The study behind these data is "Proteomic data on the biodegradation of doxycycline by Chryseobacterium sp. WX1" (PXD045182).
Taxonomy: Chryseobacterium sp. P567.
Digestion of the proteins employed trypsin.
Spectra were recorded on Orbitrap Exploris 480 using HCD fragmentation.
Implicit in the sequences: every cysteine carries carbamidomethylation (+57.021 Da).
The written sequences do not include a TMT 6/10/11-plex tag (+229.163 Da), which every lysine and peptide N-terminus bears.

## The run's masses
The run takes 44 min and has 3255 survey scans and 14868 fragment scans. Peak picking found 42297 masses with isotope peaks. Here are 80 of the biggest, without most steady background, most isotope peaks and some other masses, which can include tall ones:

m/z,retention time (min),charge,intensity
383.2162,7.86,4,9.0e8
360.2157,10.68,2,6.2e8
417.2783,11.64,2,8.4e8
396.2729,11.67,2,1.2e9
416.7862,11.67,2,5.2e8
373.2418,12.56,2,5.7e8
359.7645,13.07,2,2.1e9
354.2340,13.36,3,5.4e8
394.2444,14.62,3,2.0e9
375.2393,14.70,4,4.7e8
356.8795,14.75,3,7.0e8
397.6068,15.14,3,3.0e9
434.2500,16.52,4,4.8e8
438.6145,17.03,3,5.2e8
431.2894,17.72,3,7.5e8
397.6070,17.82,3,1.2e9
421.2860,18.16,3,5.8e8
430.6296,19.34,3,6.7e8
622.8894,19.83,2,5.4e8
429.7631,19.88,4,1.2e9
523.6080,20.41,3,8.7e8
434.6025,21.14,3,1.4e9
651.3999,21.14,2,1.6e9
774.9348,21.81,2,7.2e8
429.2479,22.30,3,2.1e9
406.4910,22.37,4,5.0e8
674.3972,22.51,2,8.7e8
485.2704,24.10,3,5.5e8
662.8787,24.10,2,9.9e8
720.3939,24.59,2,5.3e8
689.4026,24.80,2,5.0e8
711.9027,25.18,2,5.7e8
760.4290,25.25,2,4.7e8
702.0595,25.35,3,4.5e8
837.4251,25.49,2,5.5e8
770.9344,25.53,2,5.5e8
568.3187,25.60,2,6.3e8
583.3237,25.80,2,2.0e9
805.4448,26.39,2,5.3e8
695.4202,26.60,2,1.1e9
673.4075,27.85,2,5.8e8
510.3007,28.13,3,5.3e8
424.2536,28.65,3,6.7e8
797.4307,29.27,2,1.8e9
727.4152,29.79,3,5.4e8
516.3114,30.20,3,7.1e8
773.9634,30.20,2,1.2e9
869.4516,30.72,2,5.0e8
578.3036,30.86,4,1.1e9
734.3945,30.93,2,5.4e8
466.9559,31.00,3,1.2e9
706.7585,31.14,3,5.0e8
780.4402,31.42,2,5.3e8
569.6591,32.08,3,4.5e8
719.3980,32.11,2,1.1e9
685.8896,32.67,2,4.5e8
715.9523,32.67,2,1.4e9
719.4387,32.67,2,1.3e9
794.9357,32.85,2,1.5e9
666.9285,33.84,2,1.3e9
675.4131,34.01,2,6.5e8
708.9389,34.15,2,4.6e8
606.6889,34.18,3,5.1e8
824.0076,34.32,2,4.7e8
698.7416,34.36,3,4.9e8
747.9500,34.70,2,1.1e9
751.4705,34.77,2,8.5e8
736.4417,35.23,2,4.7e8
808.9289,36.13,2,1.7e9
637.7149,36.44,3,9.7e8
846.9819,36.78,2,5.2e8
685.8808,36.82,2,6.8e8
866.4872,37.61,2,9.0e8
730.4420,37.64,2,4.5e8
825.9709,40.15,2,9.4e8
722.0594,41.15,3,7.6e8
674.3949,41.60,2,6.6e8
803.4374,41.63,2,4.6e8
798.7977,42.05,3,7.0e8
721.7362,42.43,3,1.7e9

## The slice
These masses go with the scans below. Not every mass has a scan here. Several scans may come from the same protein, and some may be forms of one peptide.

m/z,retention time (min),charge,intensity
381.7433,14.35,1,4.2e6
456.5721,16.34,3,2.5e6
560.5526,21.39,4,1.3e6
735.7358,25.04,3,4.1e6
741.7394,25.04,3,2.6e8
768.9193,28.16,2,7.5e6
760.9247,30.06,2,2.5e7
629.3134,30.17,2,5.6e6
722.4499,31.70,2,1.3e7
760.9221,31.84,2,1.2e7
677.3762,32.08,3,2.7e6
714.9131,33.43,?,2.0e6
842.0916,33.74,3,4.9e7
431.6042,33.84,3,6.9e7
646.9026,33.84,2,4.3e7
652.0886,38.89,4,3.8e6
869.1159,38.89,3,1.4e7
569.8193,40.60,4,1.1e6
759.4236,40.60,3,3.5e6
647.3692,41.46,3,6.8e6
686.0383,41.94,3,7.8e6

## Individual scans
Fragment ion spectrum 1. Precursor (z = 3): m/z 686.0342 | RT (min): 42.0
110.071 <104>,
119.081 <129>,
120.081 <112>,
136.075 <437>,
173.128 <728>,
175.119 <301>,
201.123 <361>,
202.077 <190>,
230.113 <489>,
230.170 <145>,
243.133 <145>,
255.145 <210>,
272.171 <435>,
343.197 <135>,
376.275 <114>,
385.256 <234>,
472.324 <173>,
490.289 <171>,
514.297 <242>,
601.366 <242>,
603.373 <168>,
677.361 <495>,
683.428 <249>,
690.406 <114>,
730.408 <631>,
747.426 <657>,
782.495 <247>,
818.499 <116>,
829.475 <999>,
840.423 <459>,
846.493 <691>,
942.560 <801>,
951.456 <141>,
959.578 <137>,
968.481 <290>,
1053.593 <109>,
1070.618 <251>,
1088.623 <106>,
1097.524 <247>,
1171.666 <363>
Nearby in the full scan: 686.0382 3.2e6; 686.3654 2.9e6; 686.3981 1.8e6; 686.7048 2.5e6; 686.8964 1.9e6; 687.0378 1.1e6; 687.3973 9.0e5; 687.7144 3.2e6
Peak identities: 136.075 -> imm(Y), 173.128 -> int(LS-CO), 175.119 -> y_1+, 201.123 -> int(LS), 230.170 -> tag ion, 243.133 -> int(LE), 255.145 -> y_2-NH3+, 272.171 -> y_2+, 385.256 -> y_3+, 490.289 -> b_2+, 514.297 -> y_4+, 603.373 -> b_3+, 677.361 -> y_5+, 683.428 -> b_5-CH4SO+, 690.406 -> b_4+, 747.426 -> b_5+, 782.495 -> b_6-CH4SO+, 818.499 -> a_6+, 840.423 -> y_6+, 846.493 -> b_6+, 951.456 -> y_7-NH3+, 959.578 -> b_7+, 968.481 -> y_7+, 1070.618 -> b_8-H2O+, 1088.623 -> b_8+, 1097.524 -> y_8+
Leading candidate: M(ox)ILSGVLEQYYEIPR
Assignment confidence: very high
Protein: Deoxyhypusine synthase (EU348_06370, A0A411DKD4, Chryseobacterium indologenes)

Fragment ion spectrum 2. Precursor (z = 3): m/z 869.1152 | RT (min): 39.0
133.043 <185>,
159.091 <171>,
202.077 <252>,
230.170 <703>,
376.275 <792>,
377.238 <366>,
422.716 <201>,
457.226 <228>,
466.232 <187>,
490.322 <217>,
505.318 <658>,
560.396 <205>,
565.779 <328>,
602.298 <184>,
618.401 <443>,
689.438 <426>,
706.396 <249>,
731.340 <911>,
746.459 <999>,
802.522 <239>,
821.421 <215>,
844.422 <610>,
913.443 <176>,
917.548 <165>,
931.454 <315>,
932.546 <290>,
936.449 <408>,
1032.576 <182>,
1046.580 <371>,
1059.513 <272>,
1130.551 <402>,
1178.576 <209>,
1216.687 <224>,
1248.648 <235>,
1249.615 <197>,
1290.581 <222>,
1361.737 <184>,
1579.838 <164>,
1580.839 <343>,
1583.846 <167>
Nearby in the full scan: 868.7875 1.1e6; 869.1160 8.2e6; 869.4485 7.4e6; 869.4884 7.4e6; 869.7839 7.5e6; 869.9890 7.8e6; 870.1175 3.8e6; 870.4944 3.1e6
Peak identities: 133.043 -> imm(C(cam)), 159.091 -> imm(W), 230.170 -> tag ion, 376.275 -> y_1+, 505.318 -> y_2+, 602.298 -> b_4+, 618.401 -> y_3+, 689.438 -> y_4+, 731.340 -> b_5+, 746.459 -> y_5+, 844.422 -> b_6+, 913.443 -> b_7-H2O+, 931.454 -> b_7+, 932.546 -> y_6+, 1046.580 -> y_7+, 1059.513 -> b_8+, 1130.551 -> b_9+, 1216.687 -> y_9+, 1290.581 -> b_10+
Leading candidate: EN(deam)GAELSQACVGINWGAIEK
Assignment confidence: high
Protein: TerD family protein (EU348_14705, A0A411DPV6, Chryseobacterium indologenes)

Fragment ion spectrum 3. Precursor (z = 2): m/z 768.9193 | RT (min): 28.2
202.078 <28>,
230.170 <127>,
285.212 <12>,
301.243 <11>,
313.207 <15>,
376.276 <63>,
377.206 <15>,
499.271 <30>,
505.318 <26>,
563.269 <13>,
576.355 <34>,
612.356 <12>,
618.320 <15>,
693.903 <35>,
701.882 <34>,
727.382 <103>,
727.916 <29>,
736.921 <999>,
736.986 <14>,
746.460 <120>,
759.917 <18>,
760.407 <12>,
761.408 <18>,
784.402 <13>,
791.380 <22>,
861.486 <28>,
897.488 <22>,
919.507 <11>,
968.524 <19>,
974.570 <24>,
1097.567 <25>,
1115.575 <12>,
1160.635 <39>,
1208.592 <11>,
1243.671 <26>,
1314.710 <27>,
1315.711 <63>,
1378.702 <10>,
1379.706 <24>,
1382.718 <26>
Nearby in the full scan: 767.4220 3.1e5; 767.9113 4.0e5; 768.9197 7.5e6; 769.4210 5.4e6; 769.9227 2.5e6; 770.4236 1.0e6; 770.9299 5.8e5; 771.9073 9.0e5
Peak identities: 230.170 -> tag ion, 376.276 -> y_1+, 377.206 -> b_1+, 499.271 -> b_3-CH4SO+, 505.318 -> y_2+, 563.269 -> b_3+, 576.355 -> y_3+, 612.356 -> b_4-CH4SO+, 727.382 -> b_5-CH4SO+, 736.921 -> precursor-CH4SO++, 746.460 -> y_5+, 759.917 -> precursor-H2O++, 760.407 -> precursor-NH3++, 784.402 -> b_6-CH4SO+, 791.380 -> b_5+, 861.486 -> y_6+, 897.488 -> b_7-CH4SO+, 968.524 -> b_8-CH4SO+, 974.570 -> y_7+, 1097.567 -> b_9-CH4SO+, 1160.635 -> y_9+
Leading candidate: M(ox)GELN(deam)GLAEK
Assignment confidence: very high
Protein: Enoyl-[acyl-carrier-protein] reductase [NADH] (CRDW_03280, A0A1N7KKF4, Chryseobacterium gambrini)

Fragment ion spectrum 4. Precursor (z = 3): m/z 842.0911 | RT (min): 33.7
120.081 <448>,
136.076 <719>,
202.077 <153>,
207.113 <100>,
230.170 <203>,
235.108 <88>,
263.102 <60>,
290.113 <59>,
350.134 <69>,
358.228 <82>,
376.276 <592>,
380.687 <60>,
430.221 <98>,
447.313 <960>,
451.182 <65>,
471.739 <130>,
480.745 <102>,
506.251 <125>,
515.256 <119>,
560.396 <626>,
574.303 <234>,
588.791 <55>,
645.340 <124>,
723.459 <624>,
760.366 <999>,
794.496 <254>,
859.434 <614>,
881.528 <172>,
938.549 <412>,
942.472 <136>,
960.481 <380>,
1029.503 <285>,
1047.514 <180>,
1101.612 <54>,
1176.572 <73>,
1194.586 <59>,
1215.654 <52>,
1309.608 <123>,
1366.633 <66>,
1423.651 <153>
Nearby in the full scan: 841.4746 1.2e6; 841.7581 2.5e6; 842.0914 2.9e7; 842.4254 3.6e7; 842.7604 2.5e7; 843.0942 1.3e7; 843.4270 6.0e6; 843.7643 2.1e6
Peak identities: 120.081 -> imm(F), 136.076 -> imm(Y), 207.113 -> int(SF-CO), 230.170 -> tag ion, 235.108 -> int(SF), 263.102 -> int(FD), 350.134 -> int(SFD), 358.228 -> b_1+, 376.276 -> y_1+, 447.313 -> y_2+, 451.182 -> int(TSFD), 560.396 -> y_3+, 574.303 -> b_3+, 645.340 -> b_4+, 723.459 -> y_4+, 760.366 -> b_5+, 794.496 -> y_5+, 859.434 -> b_6+, 881.528 -> y_6+, 938.549 -> y_7+, 942.472 -> b_7-H2O+, 960.481 -> b_7+, 1029.503 -> b_8-H2O+, 1047.514 -> b_8+, 1101.612 -> y_8+, 1176.572 -> b_9-H2O+, 1194.586 -> b_9+, 1215.654 -> y_10+, 1309.608 -> b_10+, 1366.633 -> b_11+, 1423.651 -> b_12+
Leading candidate: QTDADVTSFDGGYGSAYLAK
Assignment confidence: very high
Protein: 1,4-dihydroxy-2-naphthoyl-CoA synthase (menB, A0A411DN19, Chryseobacterium indologenes)

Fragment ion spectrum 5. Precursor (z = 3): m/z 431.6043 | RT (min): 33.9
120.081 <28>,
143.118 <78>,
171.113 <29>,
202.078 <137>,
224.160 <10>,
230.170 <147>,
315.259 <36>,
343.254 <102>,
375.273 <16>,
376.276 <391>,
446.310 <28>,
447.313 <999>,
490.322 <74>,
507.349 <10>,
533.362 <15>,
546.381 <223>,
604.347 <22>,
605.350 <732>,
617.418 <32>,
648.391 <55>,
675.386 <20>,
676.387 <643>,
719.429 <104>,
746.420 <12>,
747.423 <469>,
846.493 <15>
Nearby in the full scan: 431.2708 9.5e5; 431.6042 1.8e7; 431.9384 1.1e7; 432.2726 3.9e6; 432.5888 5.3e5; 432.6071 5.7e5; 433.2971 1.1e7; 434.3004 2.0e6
Peak identities: 120.081 -> imm(F), 143.118 -> int(AV-CO), 171.113 -> int(AV), 224.160 -> y_2++, 230.170 -> tag ion, 315.259 -> a_1+, 343.254 -> b_1+, 376.276 -> y_1+, 447.313 -> y_2+, 490.322 -> b_2+, 546.381 -> y_3+, 605.350 -> b_3+, 617.418 -> y_4+, 648.391 -> a_4+, 676.387 -> b_4+, 719.429 -> a_5+, 747.423 -> b_5+, 846.493 -> b_6+
Leading candidate: LFDAAVAK
Assignment confidence: very high
Protein: Enoyl-[acyl-carrier-protein] reductase [NADH] (CRDW_03280, A0A1N7KKF4, Chryseobacterium gambrini)

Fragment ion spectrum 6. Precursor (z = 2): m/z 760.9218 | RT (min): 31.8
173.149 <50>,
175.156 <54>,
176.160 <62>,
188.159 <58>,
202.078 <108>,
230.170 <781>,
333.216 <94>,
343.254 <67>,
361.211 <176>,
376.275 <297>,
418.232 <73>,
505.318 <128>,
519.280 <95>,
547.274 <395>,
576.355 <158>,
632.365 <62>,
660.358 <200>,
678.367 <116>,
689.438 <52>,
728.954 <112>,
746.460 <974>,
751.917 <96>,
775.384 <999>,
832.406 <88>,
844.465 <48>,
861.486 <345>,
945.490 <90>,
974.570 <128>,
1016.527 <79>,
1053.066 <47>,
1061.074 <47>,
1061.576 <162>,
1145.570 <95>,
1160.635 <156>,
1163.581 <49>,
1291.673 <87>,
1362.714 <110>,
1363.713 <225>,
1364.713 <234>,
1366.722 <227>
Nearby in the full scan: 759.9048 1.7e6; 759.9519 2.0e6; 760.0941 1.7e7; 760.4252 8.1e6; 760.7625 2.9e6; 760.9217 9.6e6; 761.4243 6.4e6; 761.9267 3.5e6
Relative to scan 3, the neutral mass is about 16.00 Da lighter. The peaks in common include that scan's y_1+, y_2+, y_3+, y_5+, y_6+, y_7+ and y_9+. Moved by the same mass: scan 3's b_1+ to 361.211, b_3+ to 547.274, b_5+ to 775.384.
Peak identities: 230.170 -> tag ion, 333.216 -> a_1+, 361.211 -> b_1+, 376.275 -> y_1+, 418.232 -> b_2+, 505.318 -> y_2+, 519.280 -> a_3+, 547.274 -> b_3+, 576.355 -> y_3+, 632.365 -> a_4+, 660.358 -> b_4+, 689.438 -> y_4+, 746.460 -> y_5+, 751.917 -> precursor-H2O++, 775.384 -> b_5+, 832.406 -> b_6+, 844.465 -> y_6-NH3+, 861.486 -> y_6+, 945.490 -> b_7+, 974.570 -> y_7+, 1016.527 -> b_8+, 1145.570 -> b_9+, 1160.635 -> y_9+
Leading candidate: MGELN(deam)GLAEK
Assignment confidence: very high
Protein: Enoyl-[acyl-carrier-protein] reductase [NADH] (CRDW_03280, A0A1N7KKF4, Chryseobacterium gambrini)

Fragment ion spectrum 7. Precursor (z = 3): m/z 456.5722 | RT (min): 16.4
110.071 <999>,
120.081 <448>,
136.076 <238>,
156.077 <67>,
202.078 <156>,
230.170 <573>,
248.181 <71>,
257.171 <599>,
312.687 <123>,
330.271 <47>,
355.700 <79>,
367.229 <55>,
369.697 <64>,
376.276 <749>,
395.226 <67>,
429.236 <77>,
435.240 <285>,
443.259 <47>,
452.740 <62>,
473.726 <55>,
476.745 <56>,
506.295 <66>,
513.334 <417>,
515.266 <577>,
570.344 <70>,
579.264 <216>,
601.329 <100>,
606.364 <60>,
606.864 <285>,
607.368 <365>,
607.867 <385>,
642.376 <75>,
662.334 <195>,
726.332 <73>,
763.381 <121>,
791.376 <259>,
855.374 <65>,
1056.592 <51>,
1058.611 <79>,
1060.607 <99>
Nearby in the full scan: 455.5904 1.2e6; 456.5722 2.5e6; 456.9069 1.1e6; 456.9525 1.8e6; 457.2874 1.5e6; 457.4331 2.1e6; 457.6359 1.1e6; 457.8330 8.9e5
Peak identities: 110.071 -> imm(H), 120.081 -> imm(F), 230.170 -> tag ion, 257.171 -> y_2++, 312.687 -> y_3-H2O++, 376.276 -> y_1+, 395.226 -> y_4++, 435.240 -> precursor-CH4SO+++, 452.740 -> y_5++, 513.334 -> y_2+, 515.266 -> b_3-CH4SO+, 579.264 -> b_3+, 642.376 -> y_3+, 662.334 -> b_4-CH4SO+, 726.332 -> b_4+, 791.376 -> b_5-CH4SO+, 855.374 -> b_5+
Leading candidate: M(ox)SDFEHK
Assignment confidence: very high
Protein: DUF47 domain-containing protein (EG352_20815, A0A1Z3VXT4, Chryseobacterium indologenes)

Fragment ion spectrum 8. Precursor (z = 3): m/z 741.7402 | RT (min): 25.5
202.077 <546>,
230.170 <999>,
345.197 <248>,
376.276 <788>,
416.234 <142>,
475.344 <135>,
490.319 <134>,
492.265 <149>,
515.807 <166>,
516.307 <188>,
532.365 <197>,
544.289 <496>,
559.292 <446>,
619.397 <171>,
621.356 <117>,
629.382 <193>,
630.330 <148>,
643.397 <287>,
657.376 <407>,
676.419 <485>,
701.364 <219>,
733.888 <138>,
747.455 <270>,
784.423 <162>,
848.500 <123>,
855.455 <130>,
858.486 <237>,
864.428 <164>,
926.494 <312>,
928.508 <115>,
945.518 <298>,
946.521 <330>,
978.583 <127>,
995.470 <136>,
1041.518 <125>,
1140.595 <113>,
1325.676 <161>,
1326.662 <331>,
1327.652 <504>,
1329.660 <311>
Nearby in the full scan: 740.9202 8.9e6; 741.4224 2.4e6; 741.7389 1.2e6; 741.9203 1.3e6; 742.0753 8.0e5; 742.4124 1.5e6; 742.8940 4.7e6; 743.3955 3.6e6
Peak identities: 230.170 -> tag ion, 376.276 -> y_1+, 475.344 -> y_2+, 532.365 -> y_3+, 619.397 -> y_4+, 643.397 -> b_4+, 676.419 -> y_5+, 747.455 -> y_6+, 848.500 -> y_7+, 858.486 -> b_6+, 945.518 -> b_7+, 946.521 -> b_7+ isotope
Leading candidate: VNTVSQSPTMTTAGSGVK
Assignment confidence: very high
Protein: Enoyl-[acyl-carrier-protein] reductase [NADH] (CRDW_03280, A0A1N7KKF4, Chryseobacterium gambrini)

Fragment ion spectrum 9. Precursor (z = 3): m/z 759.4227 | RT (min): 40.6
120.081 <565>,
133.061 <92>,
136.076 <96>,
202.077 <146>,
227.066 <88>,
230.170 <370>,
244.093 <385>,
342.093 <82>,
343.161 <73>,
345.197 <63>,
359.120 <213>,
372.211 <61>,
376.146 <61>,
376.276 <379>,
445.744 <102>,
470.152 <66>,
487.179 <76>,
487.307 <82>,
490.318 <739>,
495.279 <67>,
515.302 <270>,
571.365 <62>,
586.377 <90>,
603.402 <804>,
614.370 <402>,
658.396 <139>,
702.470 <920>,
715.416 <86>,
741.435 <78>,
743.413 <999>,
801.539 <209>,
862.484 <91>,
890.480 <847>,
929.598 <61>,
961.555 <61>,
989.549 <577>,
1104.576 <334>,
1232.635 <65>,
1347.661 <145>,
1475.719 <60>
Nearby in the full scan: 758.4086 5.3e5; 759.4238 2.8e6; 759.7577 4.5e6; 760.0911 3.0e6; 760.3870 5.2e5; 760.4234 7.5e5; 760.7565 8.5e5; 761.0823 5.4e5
Peak identities: 120.081 -> imm(F), 230.170 -> tag ion, 244.093 -> int(DQ), 343.161 -> int(VDQ), 345.197 -> b_1+, 359.120 -> int(DQD), 376.276 -> y_1+, 487.179 -> int(DQDQ), 487.307 -> a_3+, 490.318 -> y_2+, 515.302 -> b_3+, 586.377 -> y_3-NH3+, 603.402 -> y_3+, 614.370 -> b_4+, 702.470 -> y_4+, 715.416 -> a_5+, 743.413 -> b_5+, 801.539 -> y_5+, 862.484 -> a_6+, 890.480 -> b_6+, 929.598 -> y_6+, 961.555 -> a_7+, 989.549 -> b_7+, 1104.576 -> b_8+, 1232.635 -> b_9+, 1347.661 -> b_10+, 1475.719 -> b_11+
Leading candidate: DGIVEFVDQDQVVLNK
Assignment confidence: very high
Protein: Translocation/assembly module TamB (EU348_06300, A0A411DKE7, Chryseobacterium indologenes)

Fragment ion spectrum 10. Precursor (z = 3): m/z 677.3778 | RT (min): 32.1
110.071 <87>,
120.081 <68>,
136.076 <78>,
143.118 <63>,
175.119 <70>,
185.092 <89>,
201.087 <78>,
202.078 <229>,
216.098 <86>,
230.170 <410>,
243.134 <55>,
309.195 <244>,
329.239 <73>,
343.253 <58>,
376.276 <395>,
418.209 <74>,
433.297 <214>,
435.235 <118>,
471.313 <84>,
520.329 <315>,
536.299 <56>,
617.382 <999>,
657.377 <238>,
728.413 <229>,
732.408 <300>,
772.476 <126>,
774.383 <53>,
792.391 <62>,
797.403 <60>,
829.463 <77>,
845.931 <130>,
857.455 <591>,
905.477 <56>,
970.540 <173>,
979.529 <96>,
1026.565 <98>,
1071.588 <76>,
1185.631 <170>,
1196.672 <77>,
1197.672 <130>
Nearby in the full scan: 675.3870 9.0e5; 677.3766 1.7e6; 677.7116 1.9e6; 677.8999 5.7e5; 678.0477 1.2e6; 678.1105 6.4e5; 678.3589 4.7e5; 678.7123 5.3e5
Peak identities: 185.092 -> int(PS), 201.087 -> int(EA), 216.098 -> int(TGG), 230.170 -> tag ion, 243.134 -> int(EL), 309.195 -> y_4++, 343.253 -> b_1+, 376.276 -> y_1+, 433.297 -> y_2+, 471.313 -> b_2+, 520.329 -> y_3+, 617.382 -> y_4+, 657.377 -> b_4+, 728.413 -> b_5+, 732.408 -> y_5+, 829.463 -> a_6+, 857.455 -> b_6+, 970.540 -> b_7+, 1071.588 -> b_8+, 1185.631 -> b_10+
Leading candidate: LQGEAELTGGIDPSGK
Assignment confidence: very high
Protein: Translocation/assembly module TamB (EU348_06300, A0A411DKE7, Chryseobacterium indologenes)

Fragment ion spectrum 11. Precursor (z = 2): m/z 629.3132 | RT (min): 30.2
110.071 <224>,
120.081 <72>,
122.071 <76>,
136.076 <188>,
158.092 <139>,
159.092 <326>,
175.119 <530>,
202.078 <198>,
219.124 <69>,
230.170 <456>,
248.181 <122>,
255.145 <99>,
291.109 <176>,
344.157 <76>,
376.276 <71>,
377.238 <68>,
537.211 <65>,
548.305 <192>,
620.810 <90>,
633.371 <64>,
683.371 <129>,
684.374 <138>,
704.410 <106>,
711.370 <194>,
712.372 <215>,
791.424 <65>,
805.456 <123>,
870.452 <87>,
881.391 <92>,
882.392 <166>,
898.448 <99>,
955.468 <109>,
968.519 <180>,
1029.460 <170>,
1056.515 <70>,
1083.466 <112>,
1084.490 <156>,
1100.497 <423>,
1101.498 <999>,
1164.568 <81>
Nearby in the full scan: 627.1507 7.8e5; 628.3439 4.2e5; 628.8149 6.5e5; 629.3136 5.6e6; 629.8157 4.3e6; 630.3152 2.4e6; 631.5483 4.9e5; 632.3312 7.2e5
Peak identities: 120.081 -> imm(F), 136.076 -> imm(Y), 158.092 -> y_1-NH3+, 159.092 -> imm(W), 175.119 -> y_1+, 230.170 -> tag ion, 344.157 -> y_3-NH3+, 377.238 -> b_1+, 548.305 -> b_3+, 683.371 -> a_4+, 711.370 -> b_4+, 881.391 -> y_7+
Leading candidate: FGNYWGER
Assignment confidence: very high
Protein: Enoyl-[acyl-carrier-protein] reductase [NADH] (CRDW_03280, A0A1N7KKF4, Chryseobacterium gambrini)

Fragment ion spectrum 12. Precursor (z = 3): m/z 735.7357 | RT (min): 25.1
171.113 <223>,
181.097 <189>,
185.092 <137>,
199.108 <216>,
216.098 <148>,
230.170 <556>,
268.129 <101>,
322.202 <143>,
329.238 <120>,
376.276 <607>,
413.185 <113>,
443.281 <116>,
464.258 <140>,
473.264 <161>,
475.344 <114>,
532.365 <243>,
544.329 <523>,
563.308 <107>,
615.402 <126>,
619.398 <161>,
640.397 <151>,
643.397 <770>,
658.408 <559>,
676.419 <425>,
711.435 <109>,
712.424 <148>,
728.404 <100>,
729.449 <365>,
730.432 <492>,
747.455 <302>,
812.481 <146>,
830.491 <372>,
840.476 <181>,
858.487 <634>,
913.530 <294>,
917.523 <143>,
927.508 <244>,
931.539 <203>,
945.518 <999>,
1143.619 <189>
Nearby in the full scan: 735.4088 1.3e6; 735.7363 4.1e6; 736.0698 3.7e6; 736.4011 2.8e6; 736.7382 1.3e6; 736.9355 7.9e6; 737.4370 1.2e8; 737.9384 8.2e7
Peak identities: none made
Leading candidate: unassigned

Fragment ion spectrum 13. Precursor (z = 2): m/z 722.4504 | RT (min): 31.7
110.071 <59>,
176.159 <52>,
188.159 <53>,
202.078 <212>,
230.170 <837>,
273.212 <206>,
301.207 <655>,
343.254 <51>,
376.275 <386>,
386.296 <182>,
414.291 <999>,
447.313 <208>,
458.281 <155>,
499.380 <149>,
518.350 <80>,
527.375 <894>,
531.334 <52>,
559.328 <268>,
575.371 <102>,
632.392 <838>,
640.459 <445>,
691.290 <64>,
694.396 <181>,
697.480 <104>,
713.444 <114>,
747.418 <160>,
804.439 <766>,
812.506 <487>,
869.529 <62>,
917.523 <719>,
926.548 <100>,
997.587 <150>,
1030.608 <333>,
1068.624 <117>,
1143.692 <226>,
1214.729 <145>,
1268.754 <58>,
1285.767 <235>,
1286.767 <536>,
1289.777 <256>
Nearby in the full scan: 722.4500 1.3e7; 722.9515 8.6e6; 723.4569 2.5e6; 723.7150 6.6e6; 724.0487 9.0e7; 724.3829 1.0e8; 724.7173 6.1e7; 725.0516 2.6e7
Peak identities: 230.170 -> tag ion, 273.212 -> a_1+, 301.207 -> b_1+, 376.275 -> y_1+, 386.296 -> a_2+, 414.291 -> b_2+, 447.313 -> y_2+, 499.380 -> a_3+, 518.350 -> y_3+, 527.375 -> b_3+, 575.371 -> y_4+, 632.392 -> y_5+, 640.459 -> b_4+, 697.480 -> b_5+, 713.444 -> precursor-H2O++, 747.418 -> y_6+, 804.439 -> y_7+, 812.506 -> b_6+, 869.529 -> b_7+, 917.523 -> y_8+, 926.548 -> b_8+, 997.587 -> b_9+, 1030.608 -> y_9+, 1068.624 -> b_10+, 1143.692 -> y_10+
Leading candidate: ALILGN(deam)GGAAK
Assignment confidence: low
Alternatives: AIILGN(deam)GGAAK, low
Protein: Shikimate dehydrogenase (EU348_14250, A0A411DPQ1, Chryseobacterium indologenes)

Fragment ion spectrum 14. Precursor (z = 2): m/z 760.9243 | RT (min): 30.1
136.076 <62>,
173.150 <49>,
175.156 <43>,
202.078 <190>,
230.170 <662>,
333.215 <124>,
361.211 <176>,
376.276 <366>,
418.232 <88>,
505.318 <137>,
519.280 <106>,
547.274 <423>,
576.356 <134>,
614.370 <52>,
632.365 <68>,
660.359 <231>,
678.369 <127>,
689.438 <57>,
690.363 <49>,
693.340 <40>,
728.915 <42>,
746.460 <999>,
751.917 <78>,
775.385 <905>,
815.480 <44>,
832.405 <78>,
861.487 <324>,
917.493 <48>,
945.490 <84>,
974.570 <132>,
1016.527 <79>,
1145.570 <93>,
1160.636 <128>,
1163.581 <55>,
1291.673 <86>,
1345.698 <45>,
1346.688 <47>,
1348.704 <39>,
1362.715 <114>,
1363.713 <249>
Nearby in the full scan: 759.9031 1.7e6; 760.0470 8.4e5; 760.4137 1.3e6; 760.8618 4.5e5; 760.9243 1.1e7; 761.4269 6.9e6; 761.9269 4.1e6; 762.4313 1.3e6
Same precursor as scan 6, but 2 min earlier. Shared peaks include that scan's y_1+, y_2+, y_3+, y_4+, y_5+, y_6+, y_7+ and y_9+.
Peak identities: 230.170 -> tag ion, 333.215 -> a_1+, 361.211 -> b_1+, 376.276 -> y_1+, 418.232 -> b_2+, 505.318 -> y_2+, 519.280 -> a_3+, 547.274 -> b_3+, 576.356 -> y_3+, 632.365 -> a_4+, 660.359 -> b_4+, 689.438 -> y_4+, 746.460 -> y_5+, 751.917 -> precursor-H2O++, 775.385 -> b_5+, 832.405 -> b_6+, 861.487 -> y_6+, 917.493 -> a_7+, 945.490 -> b_7+, 974.570 -> y_7+, 1016.527 -> b_8+, 1145.570 -> b_9+, 1160.636 -> y_9+
Leading candidate: MGELN(deam)GLAEK
Assignment confidence: very high
Protein: Enoyl-[acyl-carrier-protein] reductase [NADH] (CRDW_03280, A0A1N7KKF4, Chryseobacterium gambrini)

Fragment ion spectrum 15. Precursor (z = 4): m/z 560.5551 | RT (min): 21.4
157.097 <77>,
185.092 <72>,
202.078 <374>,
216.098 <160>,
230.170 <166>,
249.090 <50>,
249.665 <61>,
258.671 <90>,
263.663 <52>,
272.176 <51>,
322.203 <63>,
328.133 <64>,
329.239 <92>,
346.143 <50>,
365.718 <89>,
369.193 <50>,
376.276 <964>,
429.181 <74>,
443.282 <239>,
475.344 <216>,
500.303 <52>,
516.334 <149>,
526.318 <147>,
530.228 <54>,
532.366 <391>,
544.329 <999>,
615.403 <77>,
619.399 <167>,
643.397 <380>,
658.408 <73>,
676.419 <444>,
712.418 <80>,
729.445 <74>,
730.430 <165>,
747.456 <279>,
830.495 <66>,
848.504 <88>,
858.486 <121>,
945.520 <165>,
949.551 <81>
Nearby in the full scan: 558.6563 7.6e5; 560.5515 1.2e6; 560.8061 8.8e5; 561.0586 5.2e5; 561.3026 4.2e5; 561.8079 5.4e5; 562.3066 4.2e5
Compared with scan 8, this peptide measures about 15.99 Da heavier. The peaks in common include scan 8's b_7+, y_1+, y_2+, y_3+, y_4+, y_5+, y_6+ and y_7+.
Peak identities: 157.097 -> int(GV), 185.092 -> int(SP), 216.098 -> int(NT), 230.170 -> tag ion, 249.090 -> int(TM(ox)), 328.133 -> int(PTM(ox)-H2O), 329.239 -> b_1+, 346.143 -> int(PTM(ox)), 365.718 -> y_6-NH3++, 376.276 -> y_1+, 443.282 -> b_2+, 475.344 -> y_2+, 516.334 -> a_3+, 526.318 -> b_3-H2O+, 532.366 -> y_3+, 544.329 -> b_3+, 615.403 -> a_4+, 619.399 -> y_4+, 643.397 -> b_4+, 658.408 -> y_5-H2O+, 676.419 -> y_5+, 712.418 -> b_5-H2O+, 729.445 -> y_6-H2O+, 730.430 -> b_5+, 747.456 -> y_6+, 830.495 -> y_7-H2O+, 848.504 -> y_7+, 858.486 -> b_6+, 945.520 -> b_7+, 949.551 -> y_8+
Leading candidate: VNTVSQSPTM(ox)TTAGSGVK
Assignment confidence: very high
Protein: Enoyl-[acyl-carrier-protein] reductase [NADH] (CRDW_03280, A0A1N7KKF4, Chryseobacterium gambrini)

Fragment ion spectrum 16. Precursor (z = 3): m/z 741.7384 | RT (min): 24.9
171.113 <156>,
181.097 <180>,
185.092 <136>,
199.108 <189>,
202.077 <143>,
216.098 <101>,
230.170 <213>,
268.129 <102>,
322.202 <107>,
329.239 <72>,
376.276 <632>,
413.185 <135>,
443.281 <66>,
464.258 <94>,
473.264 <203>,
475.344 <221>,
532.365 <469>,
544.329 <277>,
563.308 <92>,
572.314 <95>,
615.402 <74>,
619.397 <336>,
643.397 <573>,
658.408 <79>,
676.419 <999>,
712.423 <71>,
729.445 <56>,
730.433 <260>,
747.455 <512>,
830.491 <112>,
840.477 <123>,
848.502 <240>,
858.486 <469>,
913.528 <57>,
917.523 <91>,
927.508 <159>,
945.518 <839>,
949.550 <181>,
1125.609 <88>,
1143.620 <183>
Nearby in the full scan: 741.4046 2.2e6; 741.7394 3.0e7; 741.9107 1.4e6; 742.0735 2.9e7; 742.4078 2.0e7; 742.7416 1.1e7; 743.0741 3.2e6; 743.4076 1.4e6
Same precursor as scan 8. Shared peaks include that scan's b_7+, y_1+, y_2+, y_3+, y_4+, y_5+, y_6+ and y_7+.
Peak identities: 171.113 -> int(PT-CO), 181.097 -> int(PT-H2O), 185.092 -> int(SP), 199.108 -> int(PT), 216.098 -> int(NT), 230.170 -> tag ion, 329.239 -> b_1+, 376.276 -> y_1+, 443.281 -> b_2+, 475.344 -> y_2+, 532.365 -> y_3+, 544.329 -> b_3+, 615.402 -> a_4+, 619.397 -> y_4+, 643.397 -> b_4+, 658.408 -> y_5-H2O+, 676.419 -> y_5+, 712.423 -> b_5-H2O+, 729.445 -> y_6-H2O+, 730.433 -> b_5+, 747.455 -> y_6+, 830.491 -> y_7-H2O+, 840.477 -> b_6-H2O+, 848.502 -> y_7+, 858.486 -> b_6+, 917.523 -> a_7+, 927.508 -> b_7-H2O+, 945.518 -> b_7+, 949.550 -> y_8+, 1125.609 -> b_9-H2O+, 1143.620 -> b_9+
Leading candidate: VNTVSQSPTMTTAGSGVK
Assignment confidence: very high
Protein: Enoyl-[acyl-carrier-protein] reductase [NADH] (CRDW_03280, A0A1N7KKF4, Chryseobacterium gambrini)

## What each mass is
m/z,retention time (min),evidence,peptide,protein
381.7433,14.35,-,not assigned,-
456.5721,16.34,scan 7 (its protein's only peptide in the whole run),M(ox)SDFEHK,DUF47 domain-containing protein (A0A1Z3VXT4) (rests on one peptide)
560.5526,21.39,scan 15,VNTVSQSPTM(ox)TTAGSGVK,Enoyl-[acyl-carrier-protein] reductase [NADH] (A0A1N7KKF4)
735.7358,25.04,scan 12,not assigned,-
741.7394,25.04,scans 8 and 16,VNTVSQSPTMTTAGSGVK,Enoyl-[acyl-carrier-protein] reductase [NADH] (A0A1N7KKF4)
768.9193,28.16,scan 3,M(ox)GELN(deam)GLAEK,Enoyl-[acyl-carrier-protein] reductase [NADH] (A0A1N7KKF4)
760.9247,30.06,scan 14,MGELN(deam)GLAEK,Enoyl-[acyl-carrier-protein] reductase [NADH] (A0A1N7KKF4)
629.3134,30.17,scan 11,FGNYWGER,Enoyl-[acyl-carrier-protein] reductase [NADH] (A0A1N7KKF4)
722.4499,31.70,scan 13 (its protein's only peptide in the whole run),ALILGN(deam)GGAAK (I or L uncertain),Shikimate dehydrogenase (A0A411DPQ1) (rests on one peptide)
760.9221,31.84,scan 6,MGELN(deam)GLAEK,Enoyl-[acyl-carrier-protein] reductase [NADH] (A0A1N7KKF4)
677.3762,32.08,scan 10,LQGEAELTGGIDPSGK,Translocation/assembly module TamB (A0A411DKE7)
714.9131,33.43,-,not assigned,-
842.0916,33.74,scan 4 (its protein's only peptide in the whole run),QTDADVTSFDGGYGSAYLAK,menB (rests on one peptide)
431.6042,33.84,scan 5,LFDAAVAK,Enoyl-[acyl-carrier-protein] reductase [NADH] (A0A1N7KKF4)
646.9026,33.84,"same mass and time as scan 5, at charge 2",LFDAAVAK,Enoyl-[acyl-carrier-protein] reductase [NADH] (A0A1N7KKF4)
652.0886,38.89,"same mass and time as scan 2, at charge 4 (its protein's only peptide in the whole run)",EN(deam)GAELSQACVGINWGAIEK,TerD family protein (A0A411DPV6) (rests on one peptide)
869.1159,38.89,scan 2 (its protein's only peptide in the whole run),EN(deam)GAELSQACVGINWGAIEK,TerD family protein (A0A411DPV6) (rests on one peptide)
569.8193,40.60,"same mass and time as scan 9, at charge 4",DGIVEFVDQDQVVLNK,Translocation/assembly module TamB (A0A411DKE7)
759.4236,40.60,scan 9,DGIVEFVDQDQVVLNK,Translocation/assembly module TamB (A0A411DKE7)
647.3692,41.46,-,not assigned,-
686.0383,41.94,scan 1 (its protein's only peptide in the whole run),M(ox)ILSGVLEQYYEIPR,Deoxyhypusine synthase (A0A411DKD4) (rests on one peptide)

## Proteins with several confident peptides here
- Scans 3, 5, 6, 8, 11, 14, 15 and 16: 4 peptides of Enoyl-[acyl-carrier-protein] reductase [NADH] (CRDW_03280, A0A1N7KKF4, Chryseobacterium gambrini). These scans cover residues 48-57, 76-83, 176-183 and 187-204 of its 269 residues.
- Scans 9 and 10: 2 peptides of Translocation/assembly module TamB (EU348_06300, A0A411DKE7, Chryseobacterium indologenes). These scans cover residues 1283-1298 and 1342-1357 of its 1675 residues.